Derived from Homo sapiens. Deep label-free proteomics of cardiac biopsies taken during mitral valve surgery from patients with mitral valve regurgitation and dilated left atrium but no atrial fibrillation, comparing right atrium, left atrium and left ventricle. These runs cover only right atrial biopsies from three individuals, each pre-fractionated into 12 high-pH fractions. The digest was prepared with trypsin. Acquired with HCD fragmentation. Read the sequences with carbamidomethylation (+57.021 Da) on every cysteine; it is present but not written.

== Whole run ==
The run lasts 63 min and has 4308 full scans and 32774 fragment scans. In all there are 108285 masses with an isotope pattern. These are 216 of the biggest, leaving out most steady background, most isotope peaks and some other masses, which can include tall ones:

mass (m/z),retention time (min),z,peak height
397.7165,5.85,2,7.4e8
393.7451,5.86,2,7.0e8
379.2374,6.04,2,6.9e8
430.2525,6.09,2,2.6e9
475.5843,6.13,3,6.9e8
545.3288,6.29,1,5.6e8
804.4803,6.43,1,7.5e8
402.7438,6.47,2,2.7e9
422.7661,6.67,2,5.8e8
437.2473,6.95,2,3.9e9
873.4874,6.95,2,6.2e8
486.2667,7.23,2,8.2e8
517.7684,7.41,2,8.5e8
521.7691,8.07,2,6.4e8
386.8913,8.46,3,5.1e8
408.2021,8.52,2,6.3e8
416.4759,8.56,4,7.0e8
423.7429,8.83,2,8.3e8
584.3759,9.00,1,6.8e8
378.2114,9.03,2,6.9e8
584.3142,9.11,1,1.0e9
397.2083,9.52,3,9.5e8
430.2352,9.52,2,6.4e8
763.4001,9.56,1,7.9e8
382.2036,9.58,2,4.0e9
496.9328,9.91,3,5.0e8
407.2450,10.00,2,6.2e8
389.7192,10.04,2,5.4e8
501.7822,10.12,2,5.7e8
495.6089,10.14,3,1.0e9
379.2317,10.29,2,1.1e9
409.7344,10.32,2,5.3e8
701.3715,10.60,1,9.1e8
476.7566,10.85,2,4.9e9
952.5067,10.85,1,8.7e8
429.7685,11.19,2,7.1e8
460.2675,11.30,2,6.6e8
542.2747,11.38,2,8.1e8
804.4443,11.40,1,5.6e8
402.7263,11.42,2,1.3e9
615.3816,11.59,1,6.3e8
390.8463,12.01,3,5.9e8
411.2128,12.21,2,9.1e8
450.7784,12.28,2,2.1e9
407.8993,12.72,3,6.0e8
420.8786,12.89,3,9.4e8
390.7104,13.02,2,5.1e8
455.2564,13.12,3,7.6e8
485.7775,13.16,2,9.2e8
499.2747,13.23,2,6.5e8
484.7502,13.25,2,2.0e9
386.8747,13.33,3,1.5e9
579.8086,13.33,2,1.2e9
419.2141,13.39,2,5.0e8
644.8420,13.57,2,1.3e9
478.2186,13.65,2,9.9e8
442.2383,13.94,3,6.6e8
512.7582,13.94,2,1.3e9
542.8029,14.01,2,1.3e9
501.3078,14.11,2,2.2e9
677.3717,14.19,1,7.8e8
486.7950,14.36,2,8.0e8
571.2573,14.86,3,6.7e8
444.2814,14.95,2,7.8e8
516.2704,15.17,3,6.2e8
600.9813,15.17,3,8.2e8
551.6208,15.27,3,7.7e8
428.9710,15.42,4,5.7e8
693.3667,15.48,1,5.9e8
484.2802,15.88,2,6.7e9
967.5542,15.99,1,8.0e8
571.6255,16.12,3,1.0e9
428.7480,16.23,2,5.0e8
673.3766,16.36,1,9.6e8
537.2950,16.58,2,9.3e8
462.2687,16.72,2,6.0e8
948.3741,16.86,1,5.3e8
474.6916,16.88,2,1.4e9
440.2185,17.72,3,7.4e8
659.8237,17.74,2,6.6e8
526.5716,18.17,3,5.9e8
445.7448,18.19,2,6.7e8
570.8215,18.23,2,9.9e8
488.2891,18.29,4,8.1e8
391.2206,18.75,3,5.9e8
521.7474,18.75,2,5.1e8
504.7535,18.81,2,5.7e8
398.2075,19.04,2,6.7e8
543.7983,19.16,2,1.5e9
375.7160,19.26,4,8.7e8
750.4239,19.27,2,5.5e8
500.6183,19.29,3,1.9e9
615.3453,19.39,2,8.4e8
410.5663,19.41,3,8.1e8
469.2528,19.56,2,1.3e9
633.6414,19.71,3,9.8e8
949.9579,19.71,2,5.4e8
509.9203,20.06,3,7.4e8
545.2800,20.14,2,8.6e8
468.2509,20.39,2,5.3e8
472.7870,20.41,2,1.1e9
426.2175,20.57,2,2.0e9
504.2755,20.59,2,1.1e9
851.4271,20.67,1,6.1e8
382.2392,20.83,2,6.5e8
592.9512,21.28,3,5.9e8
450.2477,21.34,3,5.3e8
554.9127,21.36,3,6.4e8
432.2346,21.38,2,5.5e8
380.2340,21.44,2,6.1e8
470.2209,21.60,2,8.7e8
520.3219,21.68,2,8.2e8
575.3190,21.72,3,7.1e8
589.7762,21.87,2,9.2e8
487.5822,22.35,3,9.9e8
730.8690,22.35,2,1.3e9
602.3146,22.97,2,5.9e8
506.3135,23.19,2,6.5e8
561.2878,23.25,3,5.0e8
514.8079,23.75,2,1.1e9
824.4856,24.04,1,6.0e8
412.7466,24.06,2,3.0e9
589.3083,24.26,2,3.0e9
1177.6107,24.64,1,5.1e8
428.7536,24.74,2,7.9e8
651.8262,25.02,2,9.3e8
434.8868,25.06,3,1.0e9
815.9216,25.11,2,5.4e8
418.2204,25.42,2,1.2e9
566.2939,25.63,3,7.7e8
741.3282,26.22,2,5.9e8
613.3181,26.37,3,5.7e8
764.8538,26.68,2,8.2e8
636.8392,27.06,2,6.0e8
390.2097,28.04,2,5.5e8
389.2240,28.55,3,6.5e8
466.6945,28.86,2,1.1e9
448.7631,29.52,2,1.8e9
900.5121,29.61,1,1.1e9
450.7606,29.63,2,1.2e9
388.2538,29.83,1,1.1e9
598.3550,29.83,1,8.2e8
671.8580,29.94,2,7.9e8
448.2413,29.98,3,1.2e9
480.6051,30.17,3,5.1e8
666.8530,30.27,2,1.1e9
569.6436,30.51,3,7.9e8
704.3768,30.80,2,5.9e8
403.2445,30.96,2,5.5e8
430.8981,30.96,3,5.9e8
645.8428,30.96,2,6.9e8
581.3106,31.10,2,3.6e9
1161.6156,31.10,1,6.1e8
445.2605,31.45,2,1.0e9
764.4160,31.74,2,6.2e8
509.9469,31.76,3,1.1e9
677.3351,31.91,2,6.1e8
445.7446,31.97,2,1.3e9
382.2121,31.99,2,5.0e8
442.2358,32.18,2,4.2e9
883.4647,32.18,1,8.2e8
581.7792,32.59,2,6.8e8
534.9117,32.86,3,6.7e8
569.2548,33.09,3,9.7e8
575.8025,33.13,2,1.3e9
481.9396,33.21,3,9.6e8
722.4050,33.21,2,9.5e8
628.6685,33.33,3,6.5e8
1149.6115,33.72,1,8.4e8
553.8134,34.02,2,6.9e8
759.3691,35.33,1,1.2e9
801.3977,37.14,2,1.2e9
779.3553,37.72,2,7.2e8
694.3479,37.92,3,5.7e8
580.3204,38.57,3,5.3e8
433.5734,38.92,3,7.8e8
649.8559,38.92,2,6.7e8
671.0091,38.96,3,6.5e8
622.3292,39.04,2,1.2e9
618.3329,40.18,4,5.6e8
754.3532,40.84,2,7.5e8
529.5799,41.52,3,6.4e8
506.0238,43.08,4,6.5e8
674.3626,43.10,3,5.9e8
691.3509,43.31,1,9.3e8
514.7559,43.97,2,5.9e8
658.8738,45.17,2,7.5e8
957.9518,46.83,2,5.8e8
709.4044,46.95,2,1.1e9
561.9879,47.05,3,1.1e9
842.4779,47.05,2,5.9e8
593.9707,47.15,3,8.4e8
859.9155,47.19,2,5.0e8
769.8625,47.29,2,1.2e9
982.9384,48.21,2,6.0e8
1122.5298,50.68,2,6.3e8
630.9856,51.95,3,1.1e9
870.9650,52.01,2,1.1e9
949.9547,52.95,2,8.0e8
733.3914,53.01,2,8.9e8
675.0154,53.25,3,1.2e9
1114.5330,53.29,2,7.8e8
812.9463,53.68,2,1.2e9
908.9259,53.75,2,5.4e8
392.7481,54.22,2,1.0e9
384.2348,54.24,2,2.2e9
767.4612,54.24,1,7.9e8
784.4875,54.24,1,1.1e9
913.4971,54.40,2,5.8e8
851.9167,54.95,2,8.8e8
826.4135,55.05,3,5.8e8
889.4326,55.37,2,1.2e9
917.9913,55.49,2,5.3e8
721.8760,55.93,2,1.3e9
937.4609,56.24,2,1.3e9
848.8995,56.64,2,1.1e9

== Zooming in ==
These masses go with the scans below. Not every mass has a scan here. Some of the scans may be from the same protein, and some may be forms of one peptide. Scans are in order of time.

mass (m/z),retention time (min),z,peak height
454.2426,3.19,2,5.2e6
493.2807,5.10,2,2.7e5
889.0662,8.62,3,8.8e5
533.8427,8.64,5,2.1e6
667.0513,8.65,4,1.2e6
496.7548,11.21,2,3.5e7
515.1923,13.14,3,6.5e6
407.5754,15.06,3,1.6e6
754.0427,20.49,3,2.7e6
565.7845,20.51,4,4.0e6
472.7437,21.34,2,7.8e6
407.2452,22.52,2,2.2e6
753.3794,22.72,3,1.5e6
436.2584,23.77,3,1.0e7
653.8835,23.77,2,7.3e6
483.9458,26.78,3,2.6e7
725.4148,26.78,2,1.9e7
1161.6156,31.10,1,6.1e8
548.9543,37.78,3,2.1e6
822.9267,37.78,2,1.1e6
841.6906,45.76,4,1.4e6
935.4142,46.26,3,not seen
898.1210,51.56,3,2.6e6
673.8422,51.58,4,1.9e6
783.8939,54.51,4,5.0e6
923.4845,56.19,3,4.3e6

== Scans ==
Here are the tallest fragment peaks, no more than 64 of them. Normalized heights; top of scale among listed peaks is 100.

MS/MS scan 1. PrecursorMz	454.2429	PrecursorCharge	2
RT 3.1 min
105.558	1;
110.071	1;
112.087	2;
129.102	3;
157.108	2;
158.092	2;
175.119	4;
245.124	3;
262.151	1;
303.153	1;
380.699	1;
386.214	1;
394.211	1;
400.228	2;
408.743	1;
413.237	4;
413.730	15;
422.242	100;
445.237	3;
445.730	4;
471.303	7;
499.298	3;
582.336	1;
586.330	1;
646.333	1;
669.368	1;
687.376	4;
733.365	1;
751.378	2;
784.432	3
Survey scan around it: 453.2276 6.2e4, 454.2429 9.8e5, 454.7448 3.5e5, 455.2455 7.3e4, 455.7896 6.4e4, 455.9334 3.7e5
ID: RTQIM[Oxidation]SR (90%)
Protein: Iron-sulfur cluster transfer protein NUBPL (NUBPL, Q8TB37)
Marked peaks: 175.12 y1 | 262.15 y2 | 751.38 y6 | 386.21 b3 | 499.30 b4 | 646.33 b5 | 733.37 b6 | 157.11 y1-H2O | 158.09 y1-NH3 | 245.12 y2-NH3 | 586.33 y5-CH4SO | 687.38 y6-CH4SO | 582.34 b5-CH4SO | 669.37 b6-CH4SO | 471.30 a4 | 422.24 precursor-CH4SO^2+ | 445.24 precursor-H2O^2+ | 445.73 precursor-NH3^2+ | 112.09 immonium R-NH3

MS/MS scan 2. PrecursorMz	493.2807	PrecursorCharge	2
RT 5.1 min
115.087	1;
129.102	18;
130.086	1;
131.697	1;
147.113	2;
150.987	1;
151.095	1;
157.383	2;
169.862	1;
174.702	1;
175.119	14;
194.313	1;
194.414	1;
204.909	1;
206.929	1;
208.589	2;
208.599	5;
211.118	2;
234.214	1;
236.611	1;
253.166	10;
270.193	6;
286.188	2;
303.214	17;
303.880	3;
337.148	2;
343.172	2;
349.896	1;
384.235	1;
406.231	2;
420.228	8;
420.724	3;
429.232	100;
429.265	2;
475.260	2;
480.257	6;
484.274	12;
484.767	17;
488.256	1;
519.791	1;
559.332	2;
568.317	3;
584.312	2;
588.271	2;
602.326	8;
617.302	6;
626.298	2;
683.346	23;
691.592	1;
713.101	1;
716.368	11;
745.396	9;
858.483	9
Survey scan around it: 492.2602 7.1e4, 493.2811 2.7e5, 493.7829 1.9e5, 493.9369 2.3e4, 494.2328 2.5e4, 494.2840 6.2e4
ID: LRNPSDRK (98%)
Protein: Vesicle-associated membrane protein-associated protein A (VAPA, Q9P0L0)
Marked peaks: 147.11 y1 | 303.21 y2 | 602.33 y5 | 716.37 y6 | 270.19 b2 | 384.24 b3 | 568.32 b5 | 683.35 b6 | 420.23 b7^2+ | 129.10 y1-H2O | 130.09 y1-NH3 | 286.19 y2-NH3 | 584.31 y5-H2O | 253.17 b2-NH3 | 484.27 precursor-H2O^2+ | 484.77 precursor-NH3^2+

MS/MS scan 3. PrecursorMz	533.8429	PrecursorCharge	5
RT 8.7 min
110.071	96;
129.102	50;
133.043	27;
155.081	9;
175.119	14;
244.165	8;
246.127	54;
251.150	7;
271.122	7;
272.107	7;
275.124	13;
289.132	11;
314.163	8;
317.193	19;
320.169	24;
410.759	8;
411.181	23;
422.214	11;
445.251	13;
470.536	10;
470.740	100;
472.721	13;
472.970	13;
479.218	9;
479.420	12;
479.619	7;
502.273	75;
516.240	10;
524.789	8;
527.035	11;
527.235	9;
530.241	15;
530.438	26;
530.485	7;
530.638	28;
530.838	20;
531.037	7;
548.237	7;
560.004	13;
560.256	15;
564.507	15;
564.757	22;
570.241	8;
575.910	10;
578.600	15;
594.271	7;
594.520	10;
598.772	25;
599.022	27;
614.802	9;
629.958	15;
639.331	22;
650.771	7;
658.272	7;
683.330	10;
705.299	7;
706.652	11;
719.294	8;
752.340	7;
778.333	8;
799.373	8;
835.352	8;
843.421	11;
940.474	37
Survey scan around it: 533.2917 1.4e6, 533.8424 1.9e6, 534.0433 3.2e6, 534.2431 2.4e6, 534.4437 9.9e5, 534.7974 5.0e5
ID: CLHHTEGPHCAHCKPGFHGQAAR (99%)
Protein: Laminin subunit beta-2 (LAMB2, P55268)
Marked peaks: 175.12 y1 | 317.19 y3 | 445.25 y4 | 502.27 y5 | 639.33 y6 | 320.17 y6^2+ | 843.42 y8 | 422.21 y8^2+ | 940.47 y9 | 470.74 y9^2+ | 314.16 y9^3+ | 614.80 y11^2+ | 683.33 y12^2+ | 578.60 y15^3+ | 629.96 y17^3+ | 706.65 y19^3+ | 752.34 y20^3+ | 479.22 y21^5+ | 411.18 b3 | 548.24 b4 | 778.33 b6 | 835.35 b7 | 650.77 b11^2+ | 719.29 b12^2+ | 575.91 b14^3+ | 133.04 a1 | 246.13 a2 | 530.24 precursor-H2O^5+ | 530.44 precursor-NH3^5+ | 155.08 internal-GP | 251.15 internal-LH | 275.12 internal-HH | 289.13 internal-CK | 110.07 immonium H | 479.42 y21^5+ 13C | 479.62 y21^5+ 13C2 | 530.64 precursor-NH3^5+ 13C | 530.84 precursor-NH3^5+ 13C2 | 531.04 precursor-NH3^5+ 13C3

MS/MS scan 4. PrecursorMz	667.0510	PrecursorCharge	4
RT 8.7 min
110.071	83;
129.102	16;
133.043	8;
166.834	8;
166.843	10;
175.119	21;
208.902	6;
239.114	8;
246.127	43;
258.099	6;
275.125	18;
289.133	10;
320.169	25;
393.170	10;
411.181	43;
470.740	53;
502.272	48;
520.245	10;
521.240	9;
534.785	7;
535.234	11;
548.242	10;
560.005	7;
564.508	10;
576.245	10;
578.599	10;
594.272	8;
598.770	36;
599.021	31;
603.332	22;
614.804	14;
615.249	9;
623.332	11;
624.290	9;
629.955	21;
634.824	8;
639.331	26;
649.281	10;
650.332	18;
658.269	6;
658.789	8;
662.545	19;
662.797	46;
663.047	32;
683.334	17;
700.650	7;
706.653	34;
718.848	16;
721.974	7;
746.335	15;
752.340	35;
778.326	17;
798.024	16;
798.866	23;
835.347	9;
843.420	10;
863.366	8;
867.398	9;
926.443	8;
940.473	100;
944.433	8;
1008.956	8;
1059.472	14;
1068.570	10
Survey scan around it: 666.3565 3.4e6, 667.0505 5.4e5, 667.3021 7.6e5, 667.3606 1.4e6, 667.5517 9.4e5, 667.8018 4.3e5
Same neutral mass as scan 3, at another charge and at about the same time. Shared peaks include scan 3's y9, y9^2+, y11^2+, y12^2+, y15^3+, y17^3+, y19^3+ and y20^3+.
ID: CLHHTEGPHCAHCKPGFHGQAAR (99%)
Protein: Laminin subunit beta-2 (LAMB2, P55268)
Marked peaks: 175.12 y1 | 502.27 y5 | 639.33 y6 | 320.17 y6^2+ | 843.42 y8 | 940.47 y9 | 470.74 y9^2+ | 1068.57 y10 | 534.79 y10^2+ | 614.80 y11^2+ | 683.33 y12^2+ | 718.85 y13^2+ | 798.87 y14^2+ | 867.40 y15^2+ | 578.60 y15^3+ | 944.43 y17^2+ | 629.96 y17^3+ | 1008.96 y18^2+ | 1059.47 y19^2+ | 706.65 y19^3+ | 752.34 y20^3+ | 564.51 y20^4+ | 798.02 y21^3+ | 598.77 y21^4+ | 411.18 b3 | 548.24 b4 | 649.28 b5 | 778.33 b6 | 835.35 b7 | 535.23 b9^2+ | 615.25 b10^2+ | 863.37 b14^2+ | 721.97 b18^3+ | 393.17 b3-H2O | 133.04 a1 | 246.13 a2 | 520.25 a4 | 662.55 precursor-H2O^4+ | 662.80 precursor-NH3^4+ | 239.11 internal-HT | 275.13 internal-HH | 289.13 internal-CK | 624.29 internal-PGFHGQ | 110.07 immonium H | 599.02 y21^4+ 13C | 663.05 precursor-NH3^4+ 13C

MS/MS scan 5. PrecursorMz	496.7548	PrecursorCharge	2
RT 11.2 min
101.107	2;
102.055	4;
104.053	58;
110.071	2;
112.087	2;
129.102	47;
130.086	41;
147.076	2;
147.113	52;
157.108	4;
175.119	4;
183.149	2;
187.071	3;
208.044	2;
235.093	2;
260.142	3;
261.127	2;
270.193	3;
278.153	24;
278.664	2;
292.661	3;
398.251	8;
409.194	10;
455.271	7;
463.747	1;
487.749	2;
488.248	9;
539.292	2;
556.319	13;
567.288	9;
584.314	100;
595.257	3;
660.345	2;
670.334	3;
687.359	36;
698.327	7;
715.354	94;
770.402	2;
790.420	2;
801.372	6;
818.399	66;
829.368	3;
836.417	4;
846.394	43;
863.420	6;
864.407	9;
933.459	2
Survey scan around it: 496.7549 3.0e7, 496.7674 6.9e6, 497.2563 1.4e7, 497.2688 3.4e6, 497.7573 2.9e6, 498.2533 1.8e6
ID: RLQGEMMK (99%)
Protein: Vesicle-associated membrane protein-associated protein A (VAPA, Q9P0L0)
Marked peaks: 147.11 y1 | 278.15 y2 | 409.19 y3 | 595.26 y5 | 270.19 b2 | 398.25 b3 | 455.27 b4 | 584.31 b5 | 292.66 b5^2+ | 715.35 b6 | 846.39 b7 | 129.10 y1-H2O | 130.09 y1-NH3 | 260.14 y2-H2O | 261.13 y2-NH3 | 567.29 b5-NH3 | 698.33 b6-NH3 | 829.37 b7-NH3 | 556.32 a5 | 687.36 a6 | 818.40 a7 | 487.75 precursor-H2O^2+ | 187.07 internal-GE | 101.11 immonium K | 102.06 immonium E | 104.05 immonium M | 112.09 immonium R-NH3

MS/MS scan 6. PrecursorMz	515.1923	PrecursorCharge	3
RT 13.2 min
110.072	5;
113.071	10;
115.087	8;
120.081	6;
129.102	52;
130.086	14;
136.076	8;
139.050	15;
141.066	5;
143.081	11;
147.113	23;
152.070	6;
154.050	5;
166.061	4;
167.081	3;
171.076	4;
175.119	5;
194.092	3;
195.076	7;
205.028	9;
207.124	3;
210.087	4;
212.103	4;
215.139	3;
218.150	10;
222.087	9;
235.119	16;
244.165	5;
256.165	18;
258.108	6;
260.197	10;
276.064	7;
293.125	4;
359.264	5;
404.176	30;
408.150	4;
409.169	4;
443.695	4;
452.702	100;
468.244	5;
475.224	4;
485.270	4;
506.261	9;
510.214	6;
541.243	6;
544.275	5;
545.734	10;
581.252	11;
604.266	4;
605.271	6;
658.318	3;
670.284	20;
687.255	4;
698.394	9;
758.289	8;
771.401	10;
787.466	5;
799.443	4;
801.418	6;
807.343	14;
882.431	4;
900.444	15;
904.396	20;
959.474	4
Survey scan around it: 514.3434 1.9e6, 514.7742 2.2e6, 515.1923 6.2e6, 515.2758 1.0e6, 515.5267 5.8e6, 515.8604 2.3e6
ID: none found

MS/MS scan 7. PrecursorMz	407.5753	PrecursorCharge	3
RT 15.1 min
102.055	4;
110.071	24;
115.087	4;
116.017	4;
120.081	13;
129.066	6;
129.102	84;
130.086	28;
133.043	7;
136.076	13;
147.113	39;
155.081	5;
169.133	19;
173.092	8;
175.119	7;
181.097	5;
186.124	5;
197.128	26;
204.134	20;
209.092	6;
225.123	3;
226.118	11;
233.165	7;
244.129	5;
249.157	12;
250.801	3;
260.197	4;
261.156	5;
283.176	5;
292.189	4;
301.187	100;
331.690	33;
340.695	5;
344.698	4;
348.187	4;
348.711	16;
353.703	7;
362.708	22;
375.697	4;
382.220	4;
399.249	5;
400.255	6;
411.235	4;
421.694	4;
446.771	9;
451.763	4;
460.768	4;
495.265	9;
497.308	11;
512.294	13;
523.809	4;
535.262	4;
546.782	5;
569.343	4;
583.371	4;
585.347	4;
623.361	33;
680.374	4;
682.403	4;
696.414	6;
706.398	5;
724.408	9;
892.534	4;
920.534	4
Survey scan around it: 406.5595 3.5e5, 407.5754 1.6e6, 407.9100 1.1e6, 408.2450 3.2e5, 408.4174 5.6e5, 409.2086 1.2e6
ID: [Gln->pyro-Glu]-QINRKTPVPGK (99%)
Protein: Ras-related protein Rap-1b (RAP1B, P61224) (or a close relative)
Marked peaks: 147.11 y1 | 204.13 y2 | 301.19 y3 | 400.26 y4 | 497.31 y5 | 249.16 y5^2+ | 225.12 b2 | 495.27 b4 | 623.36 b5 | 724.41 b6 | 362.71 b6^2+ | 411.24 b7^2+ | 920.53 b8 | 460.77 b8^2+ | 129.10 y1-H2O | 130.09 y1-NH3 | 186.12 y2-H2O | 283.18 y3-H2O | 706.40 b6-H2O | 353.70 b6-H2O^2+ | 451.76 b8-H2O^2+ | 197.13 a2 | 696.41 a6 | 892.53 a8 | 155.08 internal-PG | 399.25 internal-NRK

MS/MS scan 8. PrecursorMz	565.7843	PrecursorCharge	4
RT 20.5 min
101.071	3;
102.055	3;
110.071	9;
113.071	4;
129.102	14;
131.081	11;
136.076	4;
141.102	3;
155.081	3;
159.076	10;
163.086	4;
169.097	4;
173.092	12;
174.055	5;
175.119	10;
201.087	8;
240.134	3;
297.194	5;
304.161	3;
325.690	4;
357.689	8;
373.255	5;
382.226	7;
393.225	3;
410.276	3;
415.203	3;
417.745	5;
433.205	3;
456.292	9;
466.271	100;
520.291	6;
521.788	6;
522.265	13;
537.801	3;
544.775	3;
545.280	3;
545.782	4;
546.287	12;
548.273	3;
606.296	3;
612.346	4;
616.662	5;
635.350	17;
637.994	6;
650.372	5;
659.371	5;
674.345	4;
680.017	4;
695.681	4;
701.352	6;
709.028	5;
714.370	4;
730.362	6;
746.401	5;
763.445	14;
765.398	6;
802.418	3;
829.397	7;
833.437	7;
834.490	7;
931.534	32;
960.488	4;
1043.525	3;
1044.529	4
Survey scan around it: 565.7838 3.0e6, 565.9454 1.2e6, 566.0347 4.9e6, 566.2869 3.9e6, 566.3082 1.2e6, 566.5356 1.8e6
ID: ASW[Trp->Kynurenin]TRPEKQETLDGHM[Oxidation]VVR (85%)
Protein: Neural cell adhesion molecule 1 (NCAM1, P13591)
Marked peaks: 175.12 y1 | 373.26 y3 | 520.29 y4 | 714.37 y6 | 357.69 y6^2+ | 829.40 y7 | 415.20 y7^2+ | 1043.53 y9 | 522.27 y9^2+ | 637.99 y16^3+ | 701.35 y17^3+ | 730.36 y18^3+ | 159.08 b2 | 606.30 b5 | 960.49 b8 | 544.78 b9^2+ | 456.29 y4-CH4SO | 650.37 y6-CH4SO | 325.69 y6-CH4SO^2+ | 765.40 y7-CH4SO | 131.08 a2 | 545.28 internal-W[Trp->Kynurenin]TRP | 101.07 immonium Q | 102.06 immonium E | 110.07 immonium H

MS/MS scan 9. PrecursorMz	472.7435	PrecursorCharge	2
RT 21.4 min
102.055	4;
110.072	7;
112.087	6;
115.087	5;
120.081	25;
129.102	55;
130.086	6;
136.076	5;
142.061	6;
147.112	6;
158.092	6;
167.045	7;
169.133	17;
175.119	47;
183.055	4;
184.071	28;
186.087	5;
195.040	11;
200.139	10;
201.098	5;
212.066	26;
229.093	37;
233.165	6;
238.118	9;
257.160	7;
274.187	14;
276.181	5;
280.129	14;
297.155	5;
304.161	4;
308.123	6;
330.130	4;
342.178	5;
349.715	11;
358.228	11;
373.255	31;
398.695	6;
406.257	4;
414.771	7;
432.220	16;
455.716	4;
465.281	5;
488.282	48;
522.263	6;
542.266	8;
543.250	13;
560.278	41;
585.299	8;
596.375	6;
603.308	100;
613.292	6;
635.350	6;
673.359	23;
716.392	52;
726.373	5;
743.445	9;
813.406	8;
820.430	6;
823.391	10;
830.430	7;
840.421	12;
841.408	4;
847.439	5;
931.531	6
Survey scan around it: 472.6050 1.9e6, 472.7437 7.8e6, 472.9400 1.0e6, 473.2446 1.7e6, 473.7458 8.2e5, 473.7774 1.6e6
ID: NNIDDVVR (99%)
Protein: Isoform alpha of Phosphatidylinositol 3,4,5-trisphosphate 3-phosphatase and dual-specificity protein phosphatase PTEN (PTEN, P60484-2) (or a close relative)
Marked peaks: 175.12 y1 | 274.19 y2 | 373.26 y3 | 488.28 y4 | 603.31 y5 | 716.39 y6 | 830.43 y7 | 229.09 b2 | 342.18 b3 | 158.09 y1-NH3 | 257.16 y2-NH3 | 585.30 y5-H2O | 813.41 y7-NH3 | 212.07 b2-NH3 | 201.10 a2 | 330.13 internal-DDV | 112.09 immonium R-NH3

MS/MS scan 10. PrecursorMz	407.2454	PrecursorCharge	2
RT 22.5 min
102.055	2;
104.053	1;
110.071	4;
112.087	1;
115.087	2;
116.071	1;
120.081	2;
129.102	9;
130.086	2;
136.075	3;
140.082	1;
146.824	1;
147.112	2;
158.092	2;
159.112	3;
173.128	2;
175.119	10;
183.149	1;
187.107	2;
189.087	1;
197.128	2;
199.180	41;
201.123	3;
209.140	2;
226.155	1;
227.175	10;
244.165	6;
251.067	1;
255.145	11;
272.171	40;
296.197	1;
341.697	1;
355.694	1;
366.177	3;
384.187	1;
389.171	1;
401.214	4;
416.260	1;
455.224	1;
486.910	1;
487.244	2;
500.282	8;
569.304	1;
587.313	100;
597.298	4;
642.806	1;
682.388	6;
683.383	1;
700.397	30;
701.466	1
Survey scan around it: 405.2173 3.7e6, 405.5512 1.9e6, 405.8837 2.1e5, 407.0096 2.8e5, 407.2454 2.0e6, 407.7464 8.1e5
ID: ILSVEPR (50%); LISVEPR (50%)
These differ only by I and L, which have the same mass.
Protein: Unconventional myosin-Ig (MYO1G, B0I1T2) (or a close relative)
Marked peaks, assuming the first: 175.12 y1 | 272.17 y2 | 401.21 y3 | 500.28 y4 | 587.31 y5 | 700.40 y6 | 227.18 b2 | 158.09 y1-NH3 | 255.15 y2-NH3 | 384.19 y3-NH3 | 569.30 y5-H2O | 682.39 y6-H2O | 341.70 y6-H2O^2+ | 296.20 b3-H2O | 199.18 a2 | 159.11 internal-SV-CO | 173.13 internal-LS-CO | 187.11 internal-SV | 201.12 internal-LS | 102.06 immonium E | 112.09 immonium R-NH3

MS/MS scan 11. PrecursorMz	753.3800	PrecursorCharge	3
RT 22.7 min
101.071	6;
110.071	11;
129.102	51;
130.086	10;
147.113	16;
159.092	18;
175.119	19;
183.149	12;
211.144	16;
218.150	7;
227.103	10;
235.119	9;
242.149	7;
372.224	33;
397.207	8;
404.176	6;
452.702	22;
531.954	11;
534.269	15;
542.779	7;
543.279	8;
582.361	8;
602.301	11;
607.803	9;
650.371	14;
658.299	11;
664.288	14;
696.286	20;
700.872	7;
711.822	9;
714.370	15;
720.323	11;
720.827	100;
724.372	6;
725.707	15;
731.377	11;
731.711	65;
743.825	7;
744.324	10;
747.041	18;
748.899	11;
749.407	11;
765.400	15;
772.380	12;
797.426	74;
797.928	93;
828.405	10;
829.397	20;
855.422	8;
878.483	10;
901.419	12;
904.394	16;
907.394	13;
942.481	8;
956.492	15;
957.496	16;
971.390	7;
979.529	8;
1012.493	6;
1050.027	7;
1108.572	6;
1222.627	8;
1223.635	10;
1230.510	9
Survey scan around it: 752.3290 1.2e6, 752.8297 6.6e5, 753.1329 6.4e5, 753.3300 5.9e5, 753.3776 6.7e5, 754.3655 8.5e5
ID: ASWTRPEKQETLDGHM[Oxidation]VVR at M+2 (90%)
Protein: Neural cell adhesion molecule 1 (NCAM1, P13591)
Marked peaks: 175.12 y1 | 714.37 y6 | 829.40 y7 | 942.48 y8 | 602.30 b5 | 828.41 b7 | 956.49 b8 | 542.78 b9^2+ | 650.37 y6-CH4SO | 765.40 y7-CH4SO | 878.48 y8-CH4SO | 979.53 y9-CH4SO | 1108.57 y10-CH4SO | 534.27 b9-NH3^2+ | 731.38 precursor-CH4SO^3+ | 747.04 precursor-NH3^3+ | 101.07 immonium Q | 110.07 immonium H | 159.09 immonium W | 543.28 b9^2+ 13C | 731.71 precursor-CH4SO^3+ 13C | 957.50 b8 13C

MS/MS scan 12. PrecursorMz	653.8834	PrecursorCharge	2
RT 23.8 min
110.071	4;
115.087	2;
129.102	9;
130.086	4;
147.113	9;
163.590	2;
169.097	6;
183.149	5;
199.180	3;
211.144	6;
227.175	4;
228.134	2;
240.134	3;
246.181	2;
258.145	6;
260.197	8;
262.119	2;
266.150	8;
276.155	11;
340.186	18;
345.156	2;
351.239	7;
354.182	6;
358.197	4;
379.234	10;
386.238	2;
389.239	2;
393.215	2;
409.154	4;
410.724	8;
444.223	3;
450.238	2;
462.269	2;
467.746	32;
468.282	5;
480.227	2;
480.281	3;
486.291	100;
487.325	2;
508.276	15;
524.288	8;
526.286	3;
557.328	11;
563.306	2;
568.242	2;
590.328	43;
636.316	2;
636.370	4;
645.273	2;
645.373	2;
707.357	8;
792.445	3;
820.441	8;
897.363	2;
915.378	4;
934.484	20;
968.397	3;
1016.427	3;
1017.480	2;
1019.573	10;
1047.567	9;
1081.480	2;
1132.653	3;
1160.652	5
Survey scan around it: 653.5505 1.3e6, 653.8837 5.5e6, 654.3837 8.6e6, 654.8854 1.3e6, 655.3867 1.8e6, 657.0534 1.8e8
ID: HRAAEAAINILK (99%)
Protein: Interferon-inducible double-stranded RNA-dependent protein kinase activator A (PRKRA, O75569)
Marked peaks: 147.11 y1 | 260.20 y2 | 487.33 y4 | 636.32 b6 | 707.36 b7 | 354.18 b7^2+ | 820.44 b8 | 410.72 b8^2+ | 934.48 b9 | 467.75 b9^2+ | 1047.57 b10 | 524.29 b10^2+ | 1160.65 b11 | 129.10 y1-H2O | 130.09 y1-NH3 | 276.16 b2-H2O | 792.45 a8 | 1019.57 a10 | 1132.65 a11 | 645.37 precursor-NH3^2+ | 110.07 immonium H

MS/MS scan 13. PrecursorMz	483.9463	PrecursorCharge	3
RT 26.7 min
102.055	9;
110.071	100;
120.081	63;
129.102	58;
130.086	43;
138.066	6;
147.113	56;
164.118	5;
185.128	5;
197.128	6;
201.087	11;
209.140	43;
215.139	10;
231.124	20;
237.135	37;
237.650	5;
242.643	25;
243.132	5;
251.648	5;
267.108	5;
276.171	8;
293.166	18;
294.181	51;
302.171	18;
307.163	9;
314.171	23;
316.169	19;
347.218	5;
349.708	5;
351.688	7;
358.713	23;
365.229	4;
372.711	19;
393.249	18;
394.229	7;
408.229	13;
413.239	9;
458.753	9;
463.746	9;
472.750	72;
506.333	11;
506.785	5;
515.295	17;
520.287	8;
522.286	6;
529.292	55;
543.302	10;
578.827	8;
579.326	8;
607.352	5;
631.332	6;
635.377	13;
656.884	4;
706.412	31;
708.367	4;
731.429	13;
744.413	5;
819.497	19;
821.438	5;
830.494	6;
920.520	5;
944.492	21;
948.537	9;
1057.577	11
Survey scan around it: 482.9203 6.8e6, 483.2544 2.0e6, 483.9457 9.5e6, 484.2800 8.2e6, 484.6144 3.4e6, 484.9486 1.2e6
ID: HVKHELAEIVFK (99%)
Protein: Small ribosomal subunit protein uS17m (MRPS17, Q9Y2R5)
Marked peaks: 147.11 y1 | 294.18 y2 | 393.25 y3 | 197.13 y3^2+ | 506.33 y4 | 635.38 y5 | 706.41 y6 | 819.50 y7 | 948.54 y8 | 543.30 y9^2+ | 607.35 y10^2+ | 656.88 y11^2+ | 237.14 b2 | 365.23 b3 | 251.65 b4^2+ | 631.33 b5 | 316.17 b5^2+ | 744.41 b6 | 372.71 b6^2+ | 408.23 b7^2+ | 944.49 b8 | 472.75 b8^2+ | 1057.58 b9 | 529.29 b9^2+ | 578.83 b10^2+ | 129.10 y1-H2O | 130.09 y1-NH3 | 276.17 y2-H2O | 347.22 b3-H2O | 242.64 b4-H2O^2+ | 243.13 b4-NH3^2+ | 307.16 b5-H2O^2+ | 463.75 b8-H2O^2+ | 520.29 b9-H2O^2+ | 209.14 a2 | 185.13 internal-LA | 201.09 internal-AE | 267.11 internal-HE | 314.17 internal-ELA | 413.24 internal-AEIV | 102.06 immonium E | 110.07 immonium H | 120.08 immonium F | 579.33 b10^2+ 13C

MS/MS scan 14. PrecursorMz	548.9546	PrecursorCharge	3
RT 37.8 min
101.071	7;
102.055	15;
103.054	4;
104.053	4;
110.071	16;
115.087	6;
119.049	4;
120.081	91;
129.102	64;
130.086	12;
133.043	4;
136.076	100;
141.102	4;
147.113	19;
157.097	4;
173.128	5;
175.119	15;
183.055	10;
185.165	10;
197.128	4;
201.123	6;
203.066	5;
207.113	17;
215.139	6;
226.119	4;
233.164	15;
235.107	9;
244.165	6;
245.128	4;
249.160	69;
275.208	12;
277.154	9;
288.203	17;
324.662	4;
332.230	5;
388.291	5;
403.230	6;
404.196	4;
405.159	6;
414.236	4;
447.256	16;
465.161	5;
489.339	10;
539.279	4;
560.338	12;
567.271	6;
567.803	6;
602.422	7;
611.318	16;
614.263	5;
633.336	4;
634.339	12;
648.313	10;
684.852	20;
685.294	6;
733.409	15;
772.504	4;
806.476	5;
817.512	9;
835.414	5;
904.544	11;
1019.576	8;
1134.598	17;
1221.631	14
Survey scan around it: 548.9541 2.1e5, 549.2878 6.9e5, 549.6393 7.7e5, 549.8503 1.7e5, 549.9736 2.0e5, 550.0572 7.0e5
ID: YIFSDDSSQLTIKK (99%)
Protein: Neural cell adhesion molecule 1 (NCAM1, P13591)
Marked peaks: 147.11 y1 | 275.21 y2 | 388.29 y3 | 489.34 y4 | 602.42 y5 | 817.51 y7 | 904.54 y8 | 1019.58 y9 | 1134.60 y10 | 567.80 y10^2+ | 1221.63 y11 | 611.32 y11^2+ | 684.85 y12^2+ | 277.15 b2 | 129.10 y1-H2O | 130.09 y1-NH3 | 249.16 a2 | 197.13 internal-LT-H2O | 203.07 internal-SD | 207.11 internal-FS-CO | 215.14 internal-LT | 235.11 internal-FS | 465.16 internal-FSDD | 101.07 immonium Q | 120.08 immonium F | 136.08 immonium Y

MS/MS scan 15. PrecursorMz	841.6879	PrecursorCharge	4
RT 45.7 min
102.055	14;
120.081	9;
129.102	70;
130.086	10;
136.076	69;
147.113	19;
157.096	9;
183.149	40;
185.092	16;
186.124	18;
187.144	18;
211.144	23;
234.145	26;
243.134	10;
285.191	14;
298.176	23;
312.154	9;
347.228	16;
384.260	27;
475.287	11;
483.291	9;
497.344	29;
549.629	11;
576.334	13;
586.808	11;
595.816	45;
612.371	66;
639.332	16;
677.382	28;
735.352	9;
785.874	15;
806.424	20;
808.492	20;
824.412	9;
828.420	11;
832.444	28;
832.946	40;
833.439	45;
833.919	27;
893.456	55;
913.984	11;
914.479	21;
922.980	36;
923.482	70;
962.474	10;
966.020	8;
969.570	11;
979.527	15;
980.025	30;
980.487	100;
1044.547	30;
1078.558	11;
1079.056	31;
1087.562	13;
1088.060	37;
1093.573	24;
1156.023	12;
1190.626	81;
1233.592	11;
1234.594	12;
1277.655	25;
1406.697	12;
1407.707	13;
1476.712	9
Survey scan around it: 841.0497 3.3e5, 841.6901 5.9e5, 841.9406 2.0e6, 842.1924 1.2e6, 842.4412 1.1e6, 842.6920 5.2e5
ID: VGKVIDPVTGKPCAGTTYLESPLSSETTQLSK (99%)
Protein: Small ribosomal subunit protein uS17m (MRPS17, Q9Y2R5)
Marked peaks: 147.11 y1 | 234.15 y2 | 347.23 y3 | 475.29 y4 | 576.33 y5 | 677.38 y6 | 806.42 y7 | 893.46 y8 | 980.49 y9 | 1093.57 y10 | 1190.63 y11 | 595.82 y11^2+ | 1277.66 y12 | 639.33 y12^2+ | 1406.70 y13 | 157.10 b2 | 285.19 b3 | 384.26 b4 | 497.34 b5 | 612.37 b6 | 808.49 b8 | 922.98 b18^2+ | 979.53 b19^2+ | 1087.56 b21^2+ | 130.09 y1-NH3 | 962.47 y9-H2O | 586.81 y11-H2O^2+ | 298.18 b6-NH3^2+ | 832.44 b17-H2O^2+ | 913.98 b18-H2O^2+ | 1078.56 b21-H2O^2+ | 1079.06 b21-NH3^2+ | 129.10 a2 | 183.15 internal-PL-CO | 185.09 internal-SP | 186.12 internal-GK | 211.14 internal-PL | 243.13 internal-LE | 312.15 internal-DPV | 483.29 internal-PVTGK | 102.06 immonium E | 136.08 immonium Y | 832.95 b17-H2O^2+ 13C | 914.48 b18-H2O^2+ 13C | 923.48 b18^2+ 13C | 980.03 b19^2+ 13C | 1407.71 y13 13C

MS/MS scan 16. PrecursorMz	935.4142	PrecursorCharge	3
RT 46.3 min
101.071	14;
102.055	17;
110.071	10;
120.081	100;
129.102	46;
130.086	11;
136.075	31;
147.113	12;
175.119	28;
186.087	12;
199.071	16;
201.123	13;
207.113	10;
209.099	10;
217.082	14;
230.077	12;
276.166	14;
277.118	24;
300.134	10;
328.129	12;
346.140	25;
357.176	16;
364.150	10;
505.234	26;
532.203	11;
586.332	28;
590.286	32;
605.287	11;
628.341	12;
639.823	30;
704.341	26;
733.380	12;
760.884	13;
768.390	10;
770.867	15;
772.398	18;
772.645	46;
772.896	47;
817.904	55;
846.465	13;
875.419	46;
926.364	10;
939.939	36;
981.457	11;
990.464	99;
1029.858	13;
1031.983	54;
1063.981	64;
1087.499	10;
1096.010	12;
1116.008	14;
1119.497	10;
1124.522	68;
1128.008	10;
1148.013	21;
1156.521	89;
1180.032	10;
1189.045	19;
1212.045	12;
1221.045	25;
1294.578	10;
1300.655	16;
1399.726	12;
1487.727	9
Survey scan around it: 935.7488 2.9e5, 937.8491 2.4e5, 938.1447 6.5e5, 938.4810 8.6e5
ID: ESFEGQM[Oxidation]TEDNIEVGICNEAGFRR (99%)
Protein: Proteasome subunit alpha type-2 (PSMA2, P25787)
Marked peaks: 175.12 y1 | 505.23 y8^2+ | 590.29 y10^2+ | 639.82 y11^2+ | 704.34 y12^2+ | 760.88 y13^2+ | 817.90 y14^2+ | 875.42 y15^2+ | 939.94 y16^2+ | 990.46 y17^2+ | 1063.98 y18^2+ | 1128.01 y19^2+ | 1156.52 y20^2+ | 1221.05 y21^2+ | 1294.58 y22^2+ | 217.08 b2 | 364.15 b3 | 926.36 b8 | 981.46 y17-H2O^2+ | 1031.98 y18-CH4SO^2+ | 1096.01 y19-CH4SO^2+ | 1119.50 y19-NH3^2+ | 1124.52 y20-CH4SO^2+ | 1148.01 y20-NH3^2+ | 1189.05 y21-CH4SO^2+ | 1212.05 y21-H2O^2+ | 199.07 b2-H2O | 346.14 b3-H2O | 532.20 b5-H2O | 102.06 a1 | 186.09 internal-GQ | 230.08 internal-DN | 277.12 internal-FE | 357.18 internal-NIE | 101.07 immonium Q | 120.08 immonium F

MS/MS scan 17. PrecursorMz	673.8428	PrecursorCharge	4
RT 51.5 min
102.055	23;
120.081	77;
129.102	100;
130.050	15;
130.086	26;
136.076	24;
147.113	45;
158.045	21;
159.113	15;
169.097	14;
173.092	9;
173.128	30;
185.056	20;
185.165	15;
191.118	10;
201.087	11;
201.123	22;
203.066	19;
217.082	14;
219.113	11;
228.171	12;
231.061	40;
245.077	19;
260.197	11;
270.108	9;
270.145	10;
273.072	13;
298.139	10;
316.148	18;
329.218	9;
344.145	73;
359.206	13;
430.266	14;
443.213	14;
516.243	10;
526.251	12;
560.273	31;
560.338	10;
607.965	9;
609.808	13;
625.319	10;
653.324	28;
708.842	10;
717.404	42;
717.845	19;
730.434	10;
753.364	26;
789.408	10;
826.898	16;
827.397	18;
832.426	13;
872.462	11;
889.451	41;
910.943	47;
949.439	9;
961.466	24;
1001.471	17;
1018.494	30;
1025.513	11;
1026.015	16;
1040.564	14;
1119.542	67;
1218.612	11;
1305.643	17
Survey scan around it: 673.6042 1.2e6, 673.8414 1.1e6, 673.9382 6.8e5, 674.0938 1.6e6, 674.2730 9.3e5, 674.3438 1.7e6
ID: DDLVTVKTPAFAESVTEGDVRWEK (99%)
Protein: Dihydrolipoyllysine-residue succinyltransferase component of 2-oxoglutarate dehydrogenase complex, mitochondrial (DLST, P36957)
Marked peaks: 147.11 y1 | 717.40 y5 | 359.21 y5^2+ | 832.43 y6 | 889.45 y7 | 1018.49 y8 | 1119.54 y9 | 560.27 y9^2+ | 1218.61 y10 | 609.81 y10^2+ | 1305.64 y11 | 653.32 y11^2+ | 717.85 y12^2+ | 753.36 y13^2+ | 826.90 y14^2+ | 910.94 y16^2+ | 961.47 y17^2+ | 1025.51 y18^2+ | 231.06 b2 | 344.15 b3 | 443.21 b4 | 1040.56 b10 | 129.10 y1-H2O | 130.09 y1-NH3 | 1001.47 y8-NH3 | 708.84 y12-H2O^2+ | 526.25 b5-H2O | 625.32 b6-H2O | 203.07 a2 | 316.15 a3 | 169.10 internal-PA | 173.09 internal-AE-CO | 173.13 internal-VT-CO | 191.12 internal-AF-CO | 201.09 internal-AE | 201.12 internal-VT | 217.08 internal-ES | 219.11 internal-AF | 228.17 internal-VK | 270.15 internal-TPA | 329.22 internal-TVK | 430.27 internal-TVKT | 516.24 internal-PAFAE | 102.06 immonium E | 120.08 immonium F | 827.40 y14^2+ 13C | 1026.02 y18^2+ 13C

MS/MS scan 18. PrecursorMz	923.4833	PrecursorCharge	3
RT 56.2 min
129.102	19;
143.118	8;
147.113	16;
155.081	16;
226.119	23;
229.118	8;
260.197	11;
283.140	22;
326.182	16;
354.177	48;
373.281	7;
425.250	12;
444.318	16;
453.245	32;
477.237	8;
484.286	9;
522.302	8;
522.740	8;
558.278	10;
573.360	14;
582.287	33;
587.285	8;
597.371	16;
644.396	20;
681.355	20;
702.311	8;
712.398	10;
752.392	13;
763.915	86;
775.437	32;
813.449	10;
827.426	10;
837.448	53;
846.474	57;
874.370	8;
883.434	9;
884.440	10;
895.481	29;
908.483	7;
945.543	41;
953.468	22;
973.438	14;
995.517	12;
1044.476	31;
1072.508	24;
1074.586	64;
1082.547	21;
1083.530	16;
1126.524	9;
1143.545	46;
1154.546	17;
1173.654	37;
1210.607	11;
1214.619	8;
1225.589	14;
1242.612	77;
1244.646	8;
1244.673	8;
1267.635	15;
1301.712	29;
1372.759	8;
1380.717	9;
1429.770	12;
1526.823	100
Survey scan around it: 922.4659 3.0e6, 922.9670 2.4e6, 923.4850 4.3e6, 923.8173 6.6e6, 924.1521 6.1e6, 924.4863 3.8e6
ID: AVKNAIDDGCVVPGAGAVEVAMAEALIK (99%)
Protein: T-complex protein 1 subunit zeta (CCT6A, P40227)
Marked peaks: 147.11 y1 | 260.20 y2 | 373.28 y3 | 444.32 y4 | 573.36 y5 | 644.40 y6 | 775.44 y7 | 846.47 y8 | 945.54 y9 | 1074.59 y10 | 1173.65 y11 | 1301.71 y13 | 1372.76 y14 | 1429.77 y15 | 1526.82 y16 | 763.92 y16^2+ | 813.45 y17^2+ | 484.29 b5 | 597.37 b6 | 712.40 b7 | 827.43 b8 | 884.44 b9 | 1044.48 b10 | 522.74 b10^2+ | 1143.55 b11 | 1242.61 b12 | 129.10 y1-H2O | 1126.52 b11-NH3 | 1225.59 b12-NH3 | 953.47 b20-NH3^2+ | 1154.55 b24-NH3^2+ | 143.12 a2 | 1214.62 a12 | 155.08 internal-PG | 226.12 internal-PGA | 229.12 internal-ID | 283.14 internal-PGAG | 354.18 internal-PGAGA | 453.25 internal-PGAGAV

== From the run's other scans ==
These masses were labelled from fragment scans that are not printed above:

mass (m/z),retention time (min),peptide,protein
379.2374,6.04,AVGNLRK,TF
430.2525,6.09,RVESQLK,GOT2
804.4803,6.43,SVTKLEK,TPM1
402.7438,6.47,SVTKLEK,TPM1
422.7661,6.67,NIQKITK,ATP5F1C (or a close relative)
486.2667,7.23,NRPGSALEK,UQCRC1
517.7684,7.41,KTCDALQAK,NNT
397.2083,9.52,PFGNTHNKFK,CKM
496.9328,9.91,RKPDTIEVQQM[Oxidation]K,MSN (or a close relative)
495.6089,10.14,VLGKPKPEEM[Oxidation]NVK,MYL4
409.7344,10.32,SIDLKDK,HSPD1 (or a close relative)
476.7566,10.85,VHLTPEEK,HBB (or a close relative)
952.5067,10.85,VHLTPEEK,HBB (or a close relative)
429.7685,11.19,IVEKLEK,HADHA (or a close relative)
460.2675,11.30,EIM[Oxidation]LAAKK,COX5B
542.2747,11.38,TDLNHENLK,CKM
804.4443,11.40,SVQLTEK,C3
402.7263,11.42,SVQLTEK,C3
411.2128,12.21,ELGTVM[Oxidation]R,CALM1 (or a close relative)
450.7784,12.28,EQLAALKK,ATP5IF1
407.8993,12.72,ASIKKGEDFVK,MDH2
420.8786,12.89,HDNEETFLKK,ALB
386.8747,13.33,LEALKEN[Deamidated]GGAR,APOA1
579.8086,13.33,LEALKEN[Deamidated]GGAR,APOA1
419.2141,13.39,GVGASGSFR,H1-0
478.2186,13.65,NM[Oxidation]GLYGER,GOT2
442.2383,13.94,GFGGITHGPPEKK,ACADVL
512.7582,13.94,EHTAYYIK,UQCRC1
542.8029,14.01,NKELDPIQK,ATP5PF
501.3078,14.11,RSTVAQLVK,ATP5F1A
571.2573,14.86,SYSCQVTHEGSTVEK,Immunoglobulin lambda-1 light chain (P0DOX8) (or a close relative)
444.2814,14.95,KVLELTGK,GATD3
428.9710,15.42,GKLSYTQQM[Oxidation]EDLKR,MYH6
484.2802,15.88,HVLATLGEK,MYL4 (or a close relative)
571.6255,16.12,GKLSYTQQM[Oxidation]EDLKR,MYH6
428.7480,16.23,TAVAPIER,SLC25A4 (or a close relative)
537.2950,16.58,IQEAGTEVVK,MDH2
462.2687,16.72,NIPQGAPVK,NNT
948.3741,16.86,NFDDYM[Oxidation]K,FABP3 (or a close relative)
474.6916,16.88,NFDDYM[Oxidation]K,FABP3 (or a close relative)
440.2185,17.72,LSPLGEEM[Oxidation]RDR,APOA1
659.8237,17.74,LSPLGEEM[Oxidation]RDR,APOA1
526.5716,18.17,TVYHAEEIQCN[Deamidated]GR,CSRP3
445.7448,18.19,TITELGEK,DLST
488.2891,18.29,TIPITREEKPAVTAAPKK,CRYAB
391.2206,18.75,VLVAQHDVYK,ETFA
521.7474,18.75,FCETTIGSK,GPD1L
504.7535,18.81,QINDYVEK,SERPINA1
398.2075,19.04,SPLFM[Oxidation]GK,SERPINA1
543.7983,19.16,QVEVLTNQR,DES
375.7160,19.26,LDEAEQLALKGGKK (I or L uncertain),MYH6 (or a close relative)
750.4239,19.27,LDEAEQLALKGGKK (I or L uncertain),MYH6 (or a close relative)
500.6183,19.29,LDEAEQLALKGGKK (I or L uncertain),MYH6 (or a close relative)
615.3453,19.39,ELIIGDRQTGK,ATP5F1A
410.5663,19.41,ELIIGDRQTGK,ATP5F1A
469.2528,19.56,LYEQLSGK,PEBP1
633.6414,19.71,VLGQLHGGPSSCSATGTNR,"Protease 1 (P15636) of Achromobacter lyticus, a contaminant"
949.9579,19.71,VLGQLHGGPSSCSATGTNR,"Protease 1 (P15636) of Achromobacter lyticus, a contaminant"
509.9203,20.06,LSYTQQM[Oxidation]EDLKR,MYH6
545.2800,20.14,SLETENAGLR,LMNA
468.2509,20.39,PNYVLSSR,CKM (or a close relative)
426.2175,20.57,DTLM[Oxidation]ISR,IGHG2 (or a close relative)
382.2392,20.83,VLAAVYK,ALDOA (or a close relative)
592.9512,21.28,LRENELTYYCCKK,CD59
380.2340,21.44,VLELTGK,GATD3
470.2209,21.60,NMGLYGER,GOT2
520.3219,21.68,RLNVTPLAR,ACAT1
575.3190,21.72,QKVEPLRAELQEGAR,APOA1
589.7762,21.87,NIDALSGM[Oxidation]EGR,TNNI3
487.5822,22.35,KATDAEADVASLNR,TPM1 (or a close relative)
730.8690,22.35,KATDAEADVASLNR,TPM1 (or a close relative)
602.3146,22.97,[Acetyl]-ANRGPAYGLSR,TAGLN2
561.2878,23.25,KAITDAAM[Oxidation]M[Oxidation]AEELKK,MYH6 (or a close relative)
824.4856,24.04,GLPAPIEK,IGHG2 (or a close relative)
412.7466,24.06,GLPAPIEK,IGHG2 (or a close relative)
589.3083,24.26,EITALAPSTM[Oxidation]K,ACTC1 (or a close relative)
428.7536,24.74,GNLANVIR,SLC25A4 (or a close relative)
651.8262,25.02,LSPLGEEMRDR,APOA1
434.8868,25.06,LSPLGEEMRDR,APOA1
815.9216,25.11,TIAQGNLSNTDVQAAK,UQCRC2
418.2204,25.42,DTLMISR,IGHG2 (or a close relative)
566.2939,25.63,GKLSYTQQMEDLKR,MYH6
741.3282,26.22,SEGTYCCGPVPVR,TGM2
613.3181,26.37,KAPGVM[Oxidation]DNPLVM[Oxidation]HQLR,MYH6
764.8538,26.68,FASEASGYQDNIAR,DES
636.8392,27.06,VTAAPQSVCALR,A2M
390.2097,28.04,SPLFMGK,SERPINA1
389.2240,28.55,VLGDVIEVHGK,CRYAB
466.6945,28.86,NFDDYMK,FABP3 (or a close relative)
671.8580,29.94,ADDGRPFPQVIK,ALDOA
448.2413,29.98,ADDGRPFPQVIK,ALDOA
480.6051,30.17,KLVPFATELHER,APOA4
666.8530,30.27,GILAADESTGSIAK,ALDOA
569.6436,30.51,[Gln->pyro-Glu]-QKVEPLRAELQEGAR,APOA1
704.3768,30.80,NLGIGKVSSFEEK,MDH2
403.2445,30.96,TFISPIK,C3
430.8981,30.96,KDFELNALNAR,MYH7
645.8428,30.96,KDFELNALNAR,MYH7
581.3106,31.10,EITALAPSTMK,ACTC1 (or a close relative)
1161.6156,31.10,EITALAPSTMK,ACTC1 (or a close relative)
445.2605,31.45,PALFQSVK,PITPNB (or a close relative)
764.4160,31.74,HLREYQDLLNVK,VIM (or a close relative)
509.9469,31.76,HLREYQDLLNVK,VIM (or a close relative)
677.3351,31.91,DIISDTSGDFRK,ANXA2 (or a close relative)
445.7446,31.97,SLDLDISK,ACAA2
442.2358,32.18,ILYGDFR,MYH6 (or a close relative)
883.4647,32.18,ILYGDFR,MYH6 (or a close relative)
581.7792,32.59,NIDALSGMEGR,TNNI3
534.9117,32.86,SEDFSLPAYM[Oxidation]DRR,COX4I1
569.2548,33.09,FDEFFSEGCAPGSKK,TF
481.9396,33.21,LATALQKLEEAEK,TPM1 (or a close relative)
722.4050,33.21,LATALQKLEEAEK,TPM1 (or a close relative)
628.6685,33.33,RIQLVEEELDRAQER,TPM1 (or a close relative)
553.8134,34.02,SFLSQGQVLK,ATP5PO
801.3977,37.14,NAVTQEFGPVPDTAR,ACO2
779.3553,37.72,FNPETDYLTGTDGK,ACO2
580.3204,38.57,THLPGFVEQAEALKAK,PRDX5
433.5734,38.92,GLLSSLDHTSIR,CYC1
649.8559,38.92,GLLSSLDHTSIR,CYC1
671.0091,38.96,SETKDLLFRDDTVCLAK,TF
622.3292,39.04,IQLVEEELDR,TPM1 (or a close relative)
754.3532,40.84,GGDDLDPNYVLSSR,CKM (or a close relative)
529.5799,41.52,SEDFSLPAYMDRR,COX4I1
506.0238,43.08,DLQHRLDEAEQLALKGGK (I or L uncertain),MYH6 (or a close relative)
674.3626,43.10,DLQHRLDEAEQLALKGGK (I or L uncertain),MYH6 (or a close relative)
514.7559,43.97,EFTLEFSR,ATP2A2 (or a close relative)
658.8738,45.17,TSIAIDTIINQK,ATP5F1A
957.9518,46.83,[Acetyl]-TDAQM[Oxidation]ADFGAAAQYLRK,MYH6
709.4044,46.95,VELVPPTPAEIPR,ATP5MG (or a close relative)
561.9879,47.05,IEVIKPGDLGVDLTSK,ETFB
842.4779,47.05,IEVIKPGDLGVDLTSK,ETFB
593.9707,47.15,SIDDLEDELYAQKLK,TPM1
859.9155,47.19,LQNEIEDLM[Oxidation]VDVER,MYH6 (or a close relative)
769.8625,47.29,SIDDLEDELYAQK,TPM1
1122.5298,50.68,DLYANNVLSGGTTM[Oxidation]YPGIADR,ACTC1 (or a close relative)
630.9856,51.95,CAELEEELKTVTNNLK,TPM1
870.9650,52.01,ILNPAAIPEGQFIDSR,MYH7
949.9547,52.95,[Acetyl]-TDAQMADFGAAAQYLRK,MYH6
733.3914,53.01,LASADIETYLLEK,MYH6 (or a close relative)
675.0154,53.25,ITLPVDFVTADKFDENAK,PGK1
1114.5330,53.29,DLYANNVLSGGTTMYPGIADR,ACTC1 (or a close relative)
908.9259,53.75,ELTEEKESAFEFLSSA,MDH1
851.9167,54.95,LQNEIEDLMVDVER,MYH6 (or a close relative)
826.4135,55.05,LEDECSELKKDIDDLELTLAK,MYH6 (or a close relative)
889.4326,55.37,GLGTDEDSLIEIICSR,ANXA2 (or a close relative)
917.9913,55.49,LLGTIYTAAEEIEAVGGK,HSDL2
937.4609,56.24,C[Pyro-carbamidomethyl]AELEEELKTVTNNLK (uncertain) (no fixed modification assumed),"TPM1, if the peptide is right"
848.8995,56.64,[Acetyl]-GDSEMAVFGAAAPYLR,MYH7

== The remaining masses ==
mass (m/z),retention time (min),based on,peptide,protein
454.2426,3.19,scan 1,RTQIM[Oxidation]SR,NUBPL
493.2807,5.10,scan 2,LRNPSDRK,VAPA
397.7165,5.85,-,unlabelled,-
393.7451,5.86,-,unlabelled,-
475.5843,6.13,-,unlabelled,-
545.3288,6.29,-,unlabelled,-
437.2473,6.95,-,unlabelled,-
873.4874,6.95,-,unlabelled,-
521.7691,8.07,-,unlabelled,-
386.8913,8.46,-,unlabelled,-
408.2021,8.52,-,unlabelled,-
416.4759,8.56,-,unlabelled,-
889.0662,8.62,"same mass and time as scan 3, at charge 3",CLHHTEGPHCAHCKPGFHGQAAR,LAMB2
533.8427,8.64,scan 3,CLHHTEGPHCAHCKPGFHGQAAR,LAMB2
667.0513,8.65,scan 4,CLHHTEGPHCAHCKPGFHGQAAR,LAMB2
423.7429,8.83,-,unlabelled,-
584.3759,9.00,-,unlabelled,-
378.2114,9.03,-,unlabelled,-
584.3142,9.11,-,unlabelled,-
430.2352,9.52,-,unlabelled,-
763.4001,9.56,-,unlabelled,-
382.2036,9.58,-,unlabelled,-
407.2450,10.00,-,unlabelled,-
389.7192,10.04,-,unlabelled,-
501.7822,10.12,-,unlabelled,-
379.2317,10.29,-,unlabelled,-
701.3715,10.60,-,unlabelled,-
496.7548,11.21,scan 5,RLQGEMMK,VAPA
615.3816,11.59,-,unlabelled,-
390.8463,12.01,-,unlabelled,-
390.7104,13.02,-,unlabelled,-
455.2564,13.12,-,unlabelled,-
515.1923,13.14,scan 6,unlabelled,-
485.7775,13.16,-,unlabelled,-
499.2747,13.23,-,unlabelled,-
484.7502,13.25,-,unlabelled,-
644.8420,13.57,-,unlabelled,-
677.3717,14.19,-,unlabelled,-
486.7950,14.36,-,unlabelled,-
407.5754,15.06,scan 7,[Gln->pyro-Glu]-QINRKTPVPGK,RAP1B (or a close relative)
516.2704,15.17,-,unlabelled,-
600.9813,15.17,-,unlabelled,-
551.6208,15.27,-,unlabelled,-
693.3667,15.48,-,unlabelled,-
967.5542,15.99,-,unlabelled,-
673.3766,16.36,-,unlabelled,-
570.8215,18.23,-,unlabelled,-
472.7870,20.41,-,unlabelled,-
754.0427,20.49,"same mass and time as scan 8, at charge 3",ASW[Trp->Kynurenin]TRPEKQETLDGHM[Oxidation]VVR,NCAM1
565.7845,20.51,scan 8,ASW[Trp->Kynurenin]TRPEKQETLDGHM[Oxidation]VVR,NCAM1
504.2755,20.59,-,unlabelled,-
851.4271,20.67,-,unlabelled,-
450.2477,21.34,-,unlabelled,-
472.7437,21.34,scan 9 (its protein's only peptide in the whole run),NNIDDVVR,PTEN (or a close relative) (rests on one peptide)
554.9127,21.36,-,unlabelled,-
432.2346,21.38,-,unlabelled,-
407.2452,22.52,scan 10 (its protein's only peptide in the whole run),ILSVEPR (I or L uncertain),MYO1G (or a close relative) (rests on one peptide)
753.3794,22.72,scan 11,ASWTRPEKQETLDGHM[Oxidation]VVR at M+2,NCAM1
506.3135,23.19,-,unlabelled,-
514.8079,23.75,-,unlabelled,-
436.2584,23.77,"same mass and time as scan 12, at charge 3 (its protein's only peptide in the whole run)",HRAAEAAINILK,PRKRA (rests on one peptide)
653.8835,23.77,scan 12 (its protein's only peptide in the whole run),HRAAEAAINILK,PRKRA (rests on one peptide)
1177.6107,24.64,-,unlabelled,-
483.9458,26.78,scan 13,HVKHELAEIVFK,MRPS17
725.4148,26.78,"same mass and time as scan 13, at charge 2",HVKHELAEIVFK,MRPS17
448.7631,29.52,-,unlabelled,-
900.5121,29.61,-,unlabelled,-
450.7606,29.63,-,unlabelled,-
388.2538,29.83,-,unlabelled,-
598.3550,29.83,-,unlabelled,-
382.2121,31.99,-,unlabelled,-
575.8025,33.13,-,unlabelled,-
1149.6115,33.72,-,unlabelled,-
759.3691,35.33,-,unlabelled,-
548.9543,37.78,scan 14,YIFSDDSSQLTIKK,NCAM1
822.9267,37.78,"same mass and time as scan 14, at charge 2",YIFSDDSSQLTIKK,NCAM1
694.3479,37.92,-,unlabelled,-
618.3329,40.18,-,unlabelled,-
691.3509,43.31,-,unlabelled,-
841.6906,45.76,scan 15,VGKVIDPVTGKPCAGTTYLESPLSSETTQLSK,MRPS17
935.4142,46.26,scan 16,ESFEGQM[Oxidation]TEDNIEVGICNEAGFRR,PSMA2
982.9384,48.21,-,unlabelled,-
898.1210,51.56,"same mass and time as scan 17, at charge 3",DDLVTVKTPAFAESVTEGDVRWEK,DLST
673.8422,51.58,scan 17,DDLVTVKTPAFAESVTEGDVRWEK,DLST
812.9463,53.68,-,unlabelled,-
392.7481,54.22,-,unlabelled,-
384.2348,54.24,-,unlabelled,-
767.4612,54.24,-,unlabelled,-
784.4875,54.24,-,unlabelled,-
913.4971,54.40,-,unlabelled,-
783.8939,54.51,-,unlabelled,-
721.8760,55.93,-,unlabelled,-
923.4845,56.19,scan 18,AVKNAIDDGCVVPGAGAVEVAMAEALIK,CCT6A

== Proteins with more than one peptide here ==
- Scans 2 and 5: 2 peptides of Vesicle-associated membrane protein-associated protein A (VAPA, Q9P0L0). These scans cover residues 39-46 and 181-188 of its 249 residues.
- Scans 8, 11 and 14: 2 peptides of Neural cell adhesion molecule 1 (NCAM1, P13591). These scans cover residues 263-276 and 354-372 of its 858 residues.
- Scans 13 and 15: 2 peptides of Small ribosomal subunit protein uS17m (MRPS17, Q9Y2R5). These scans cover residues 76-119 of its 130 residues.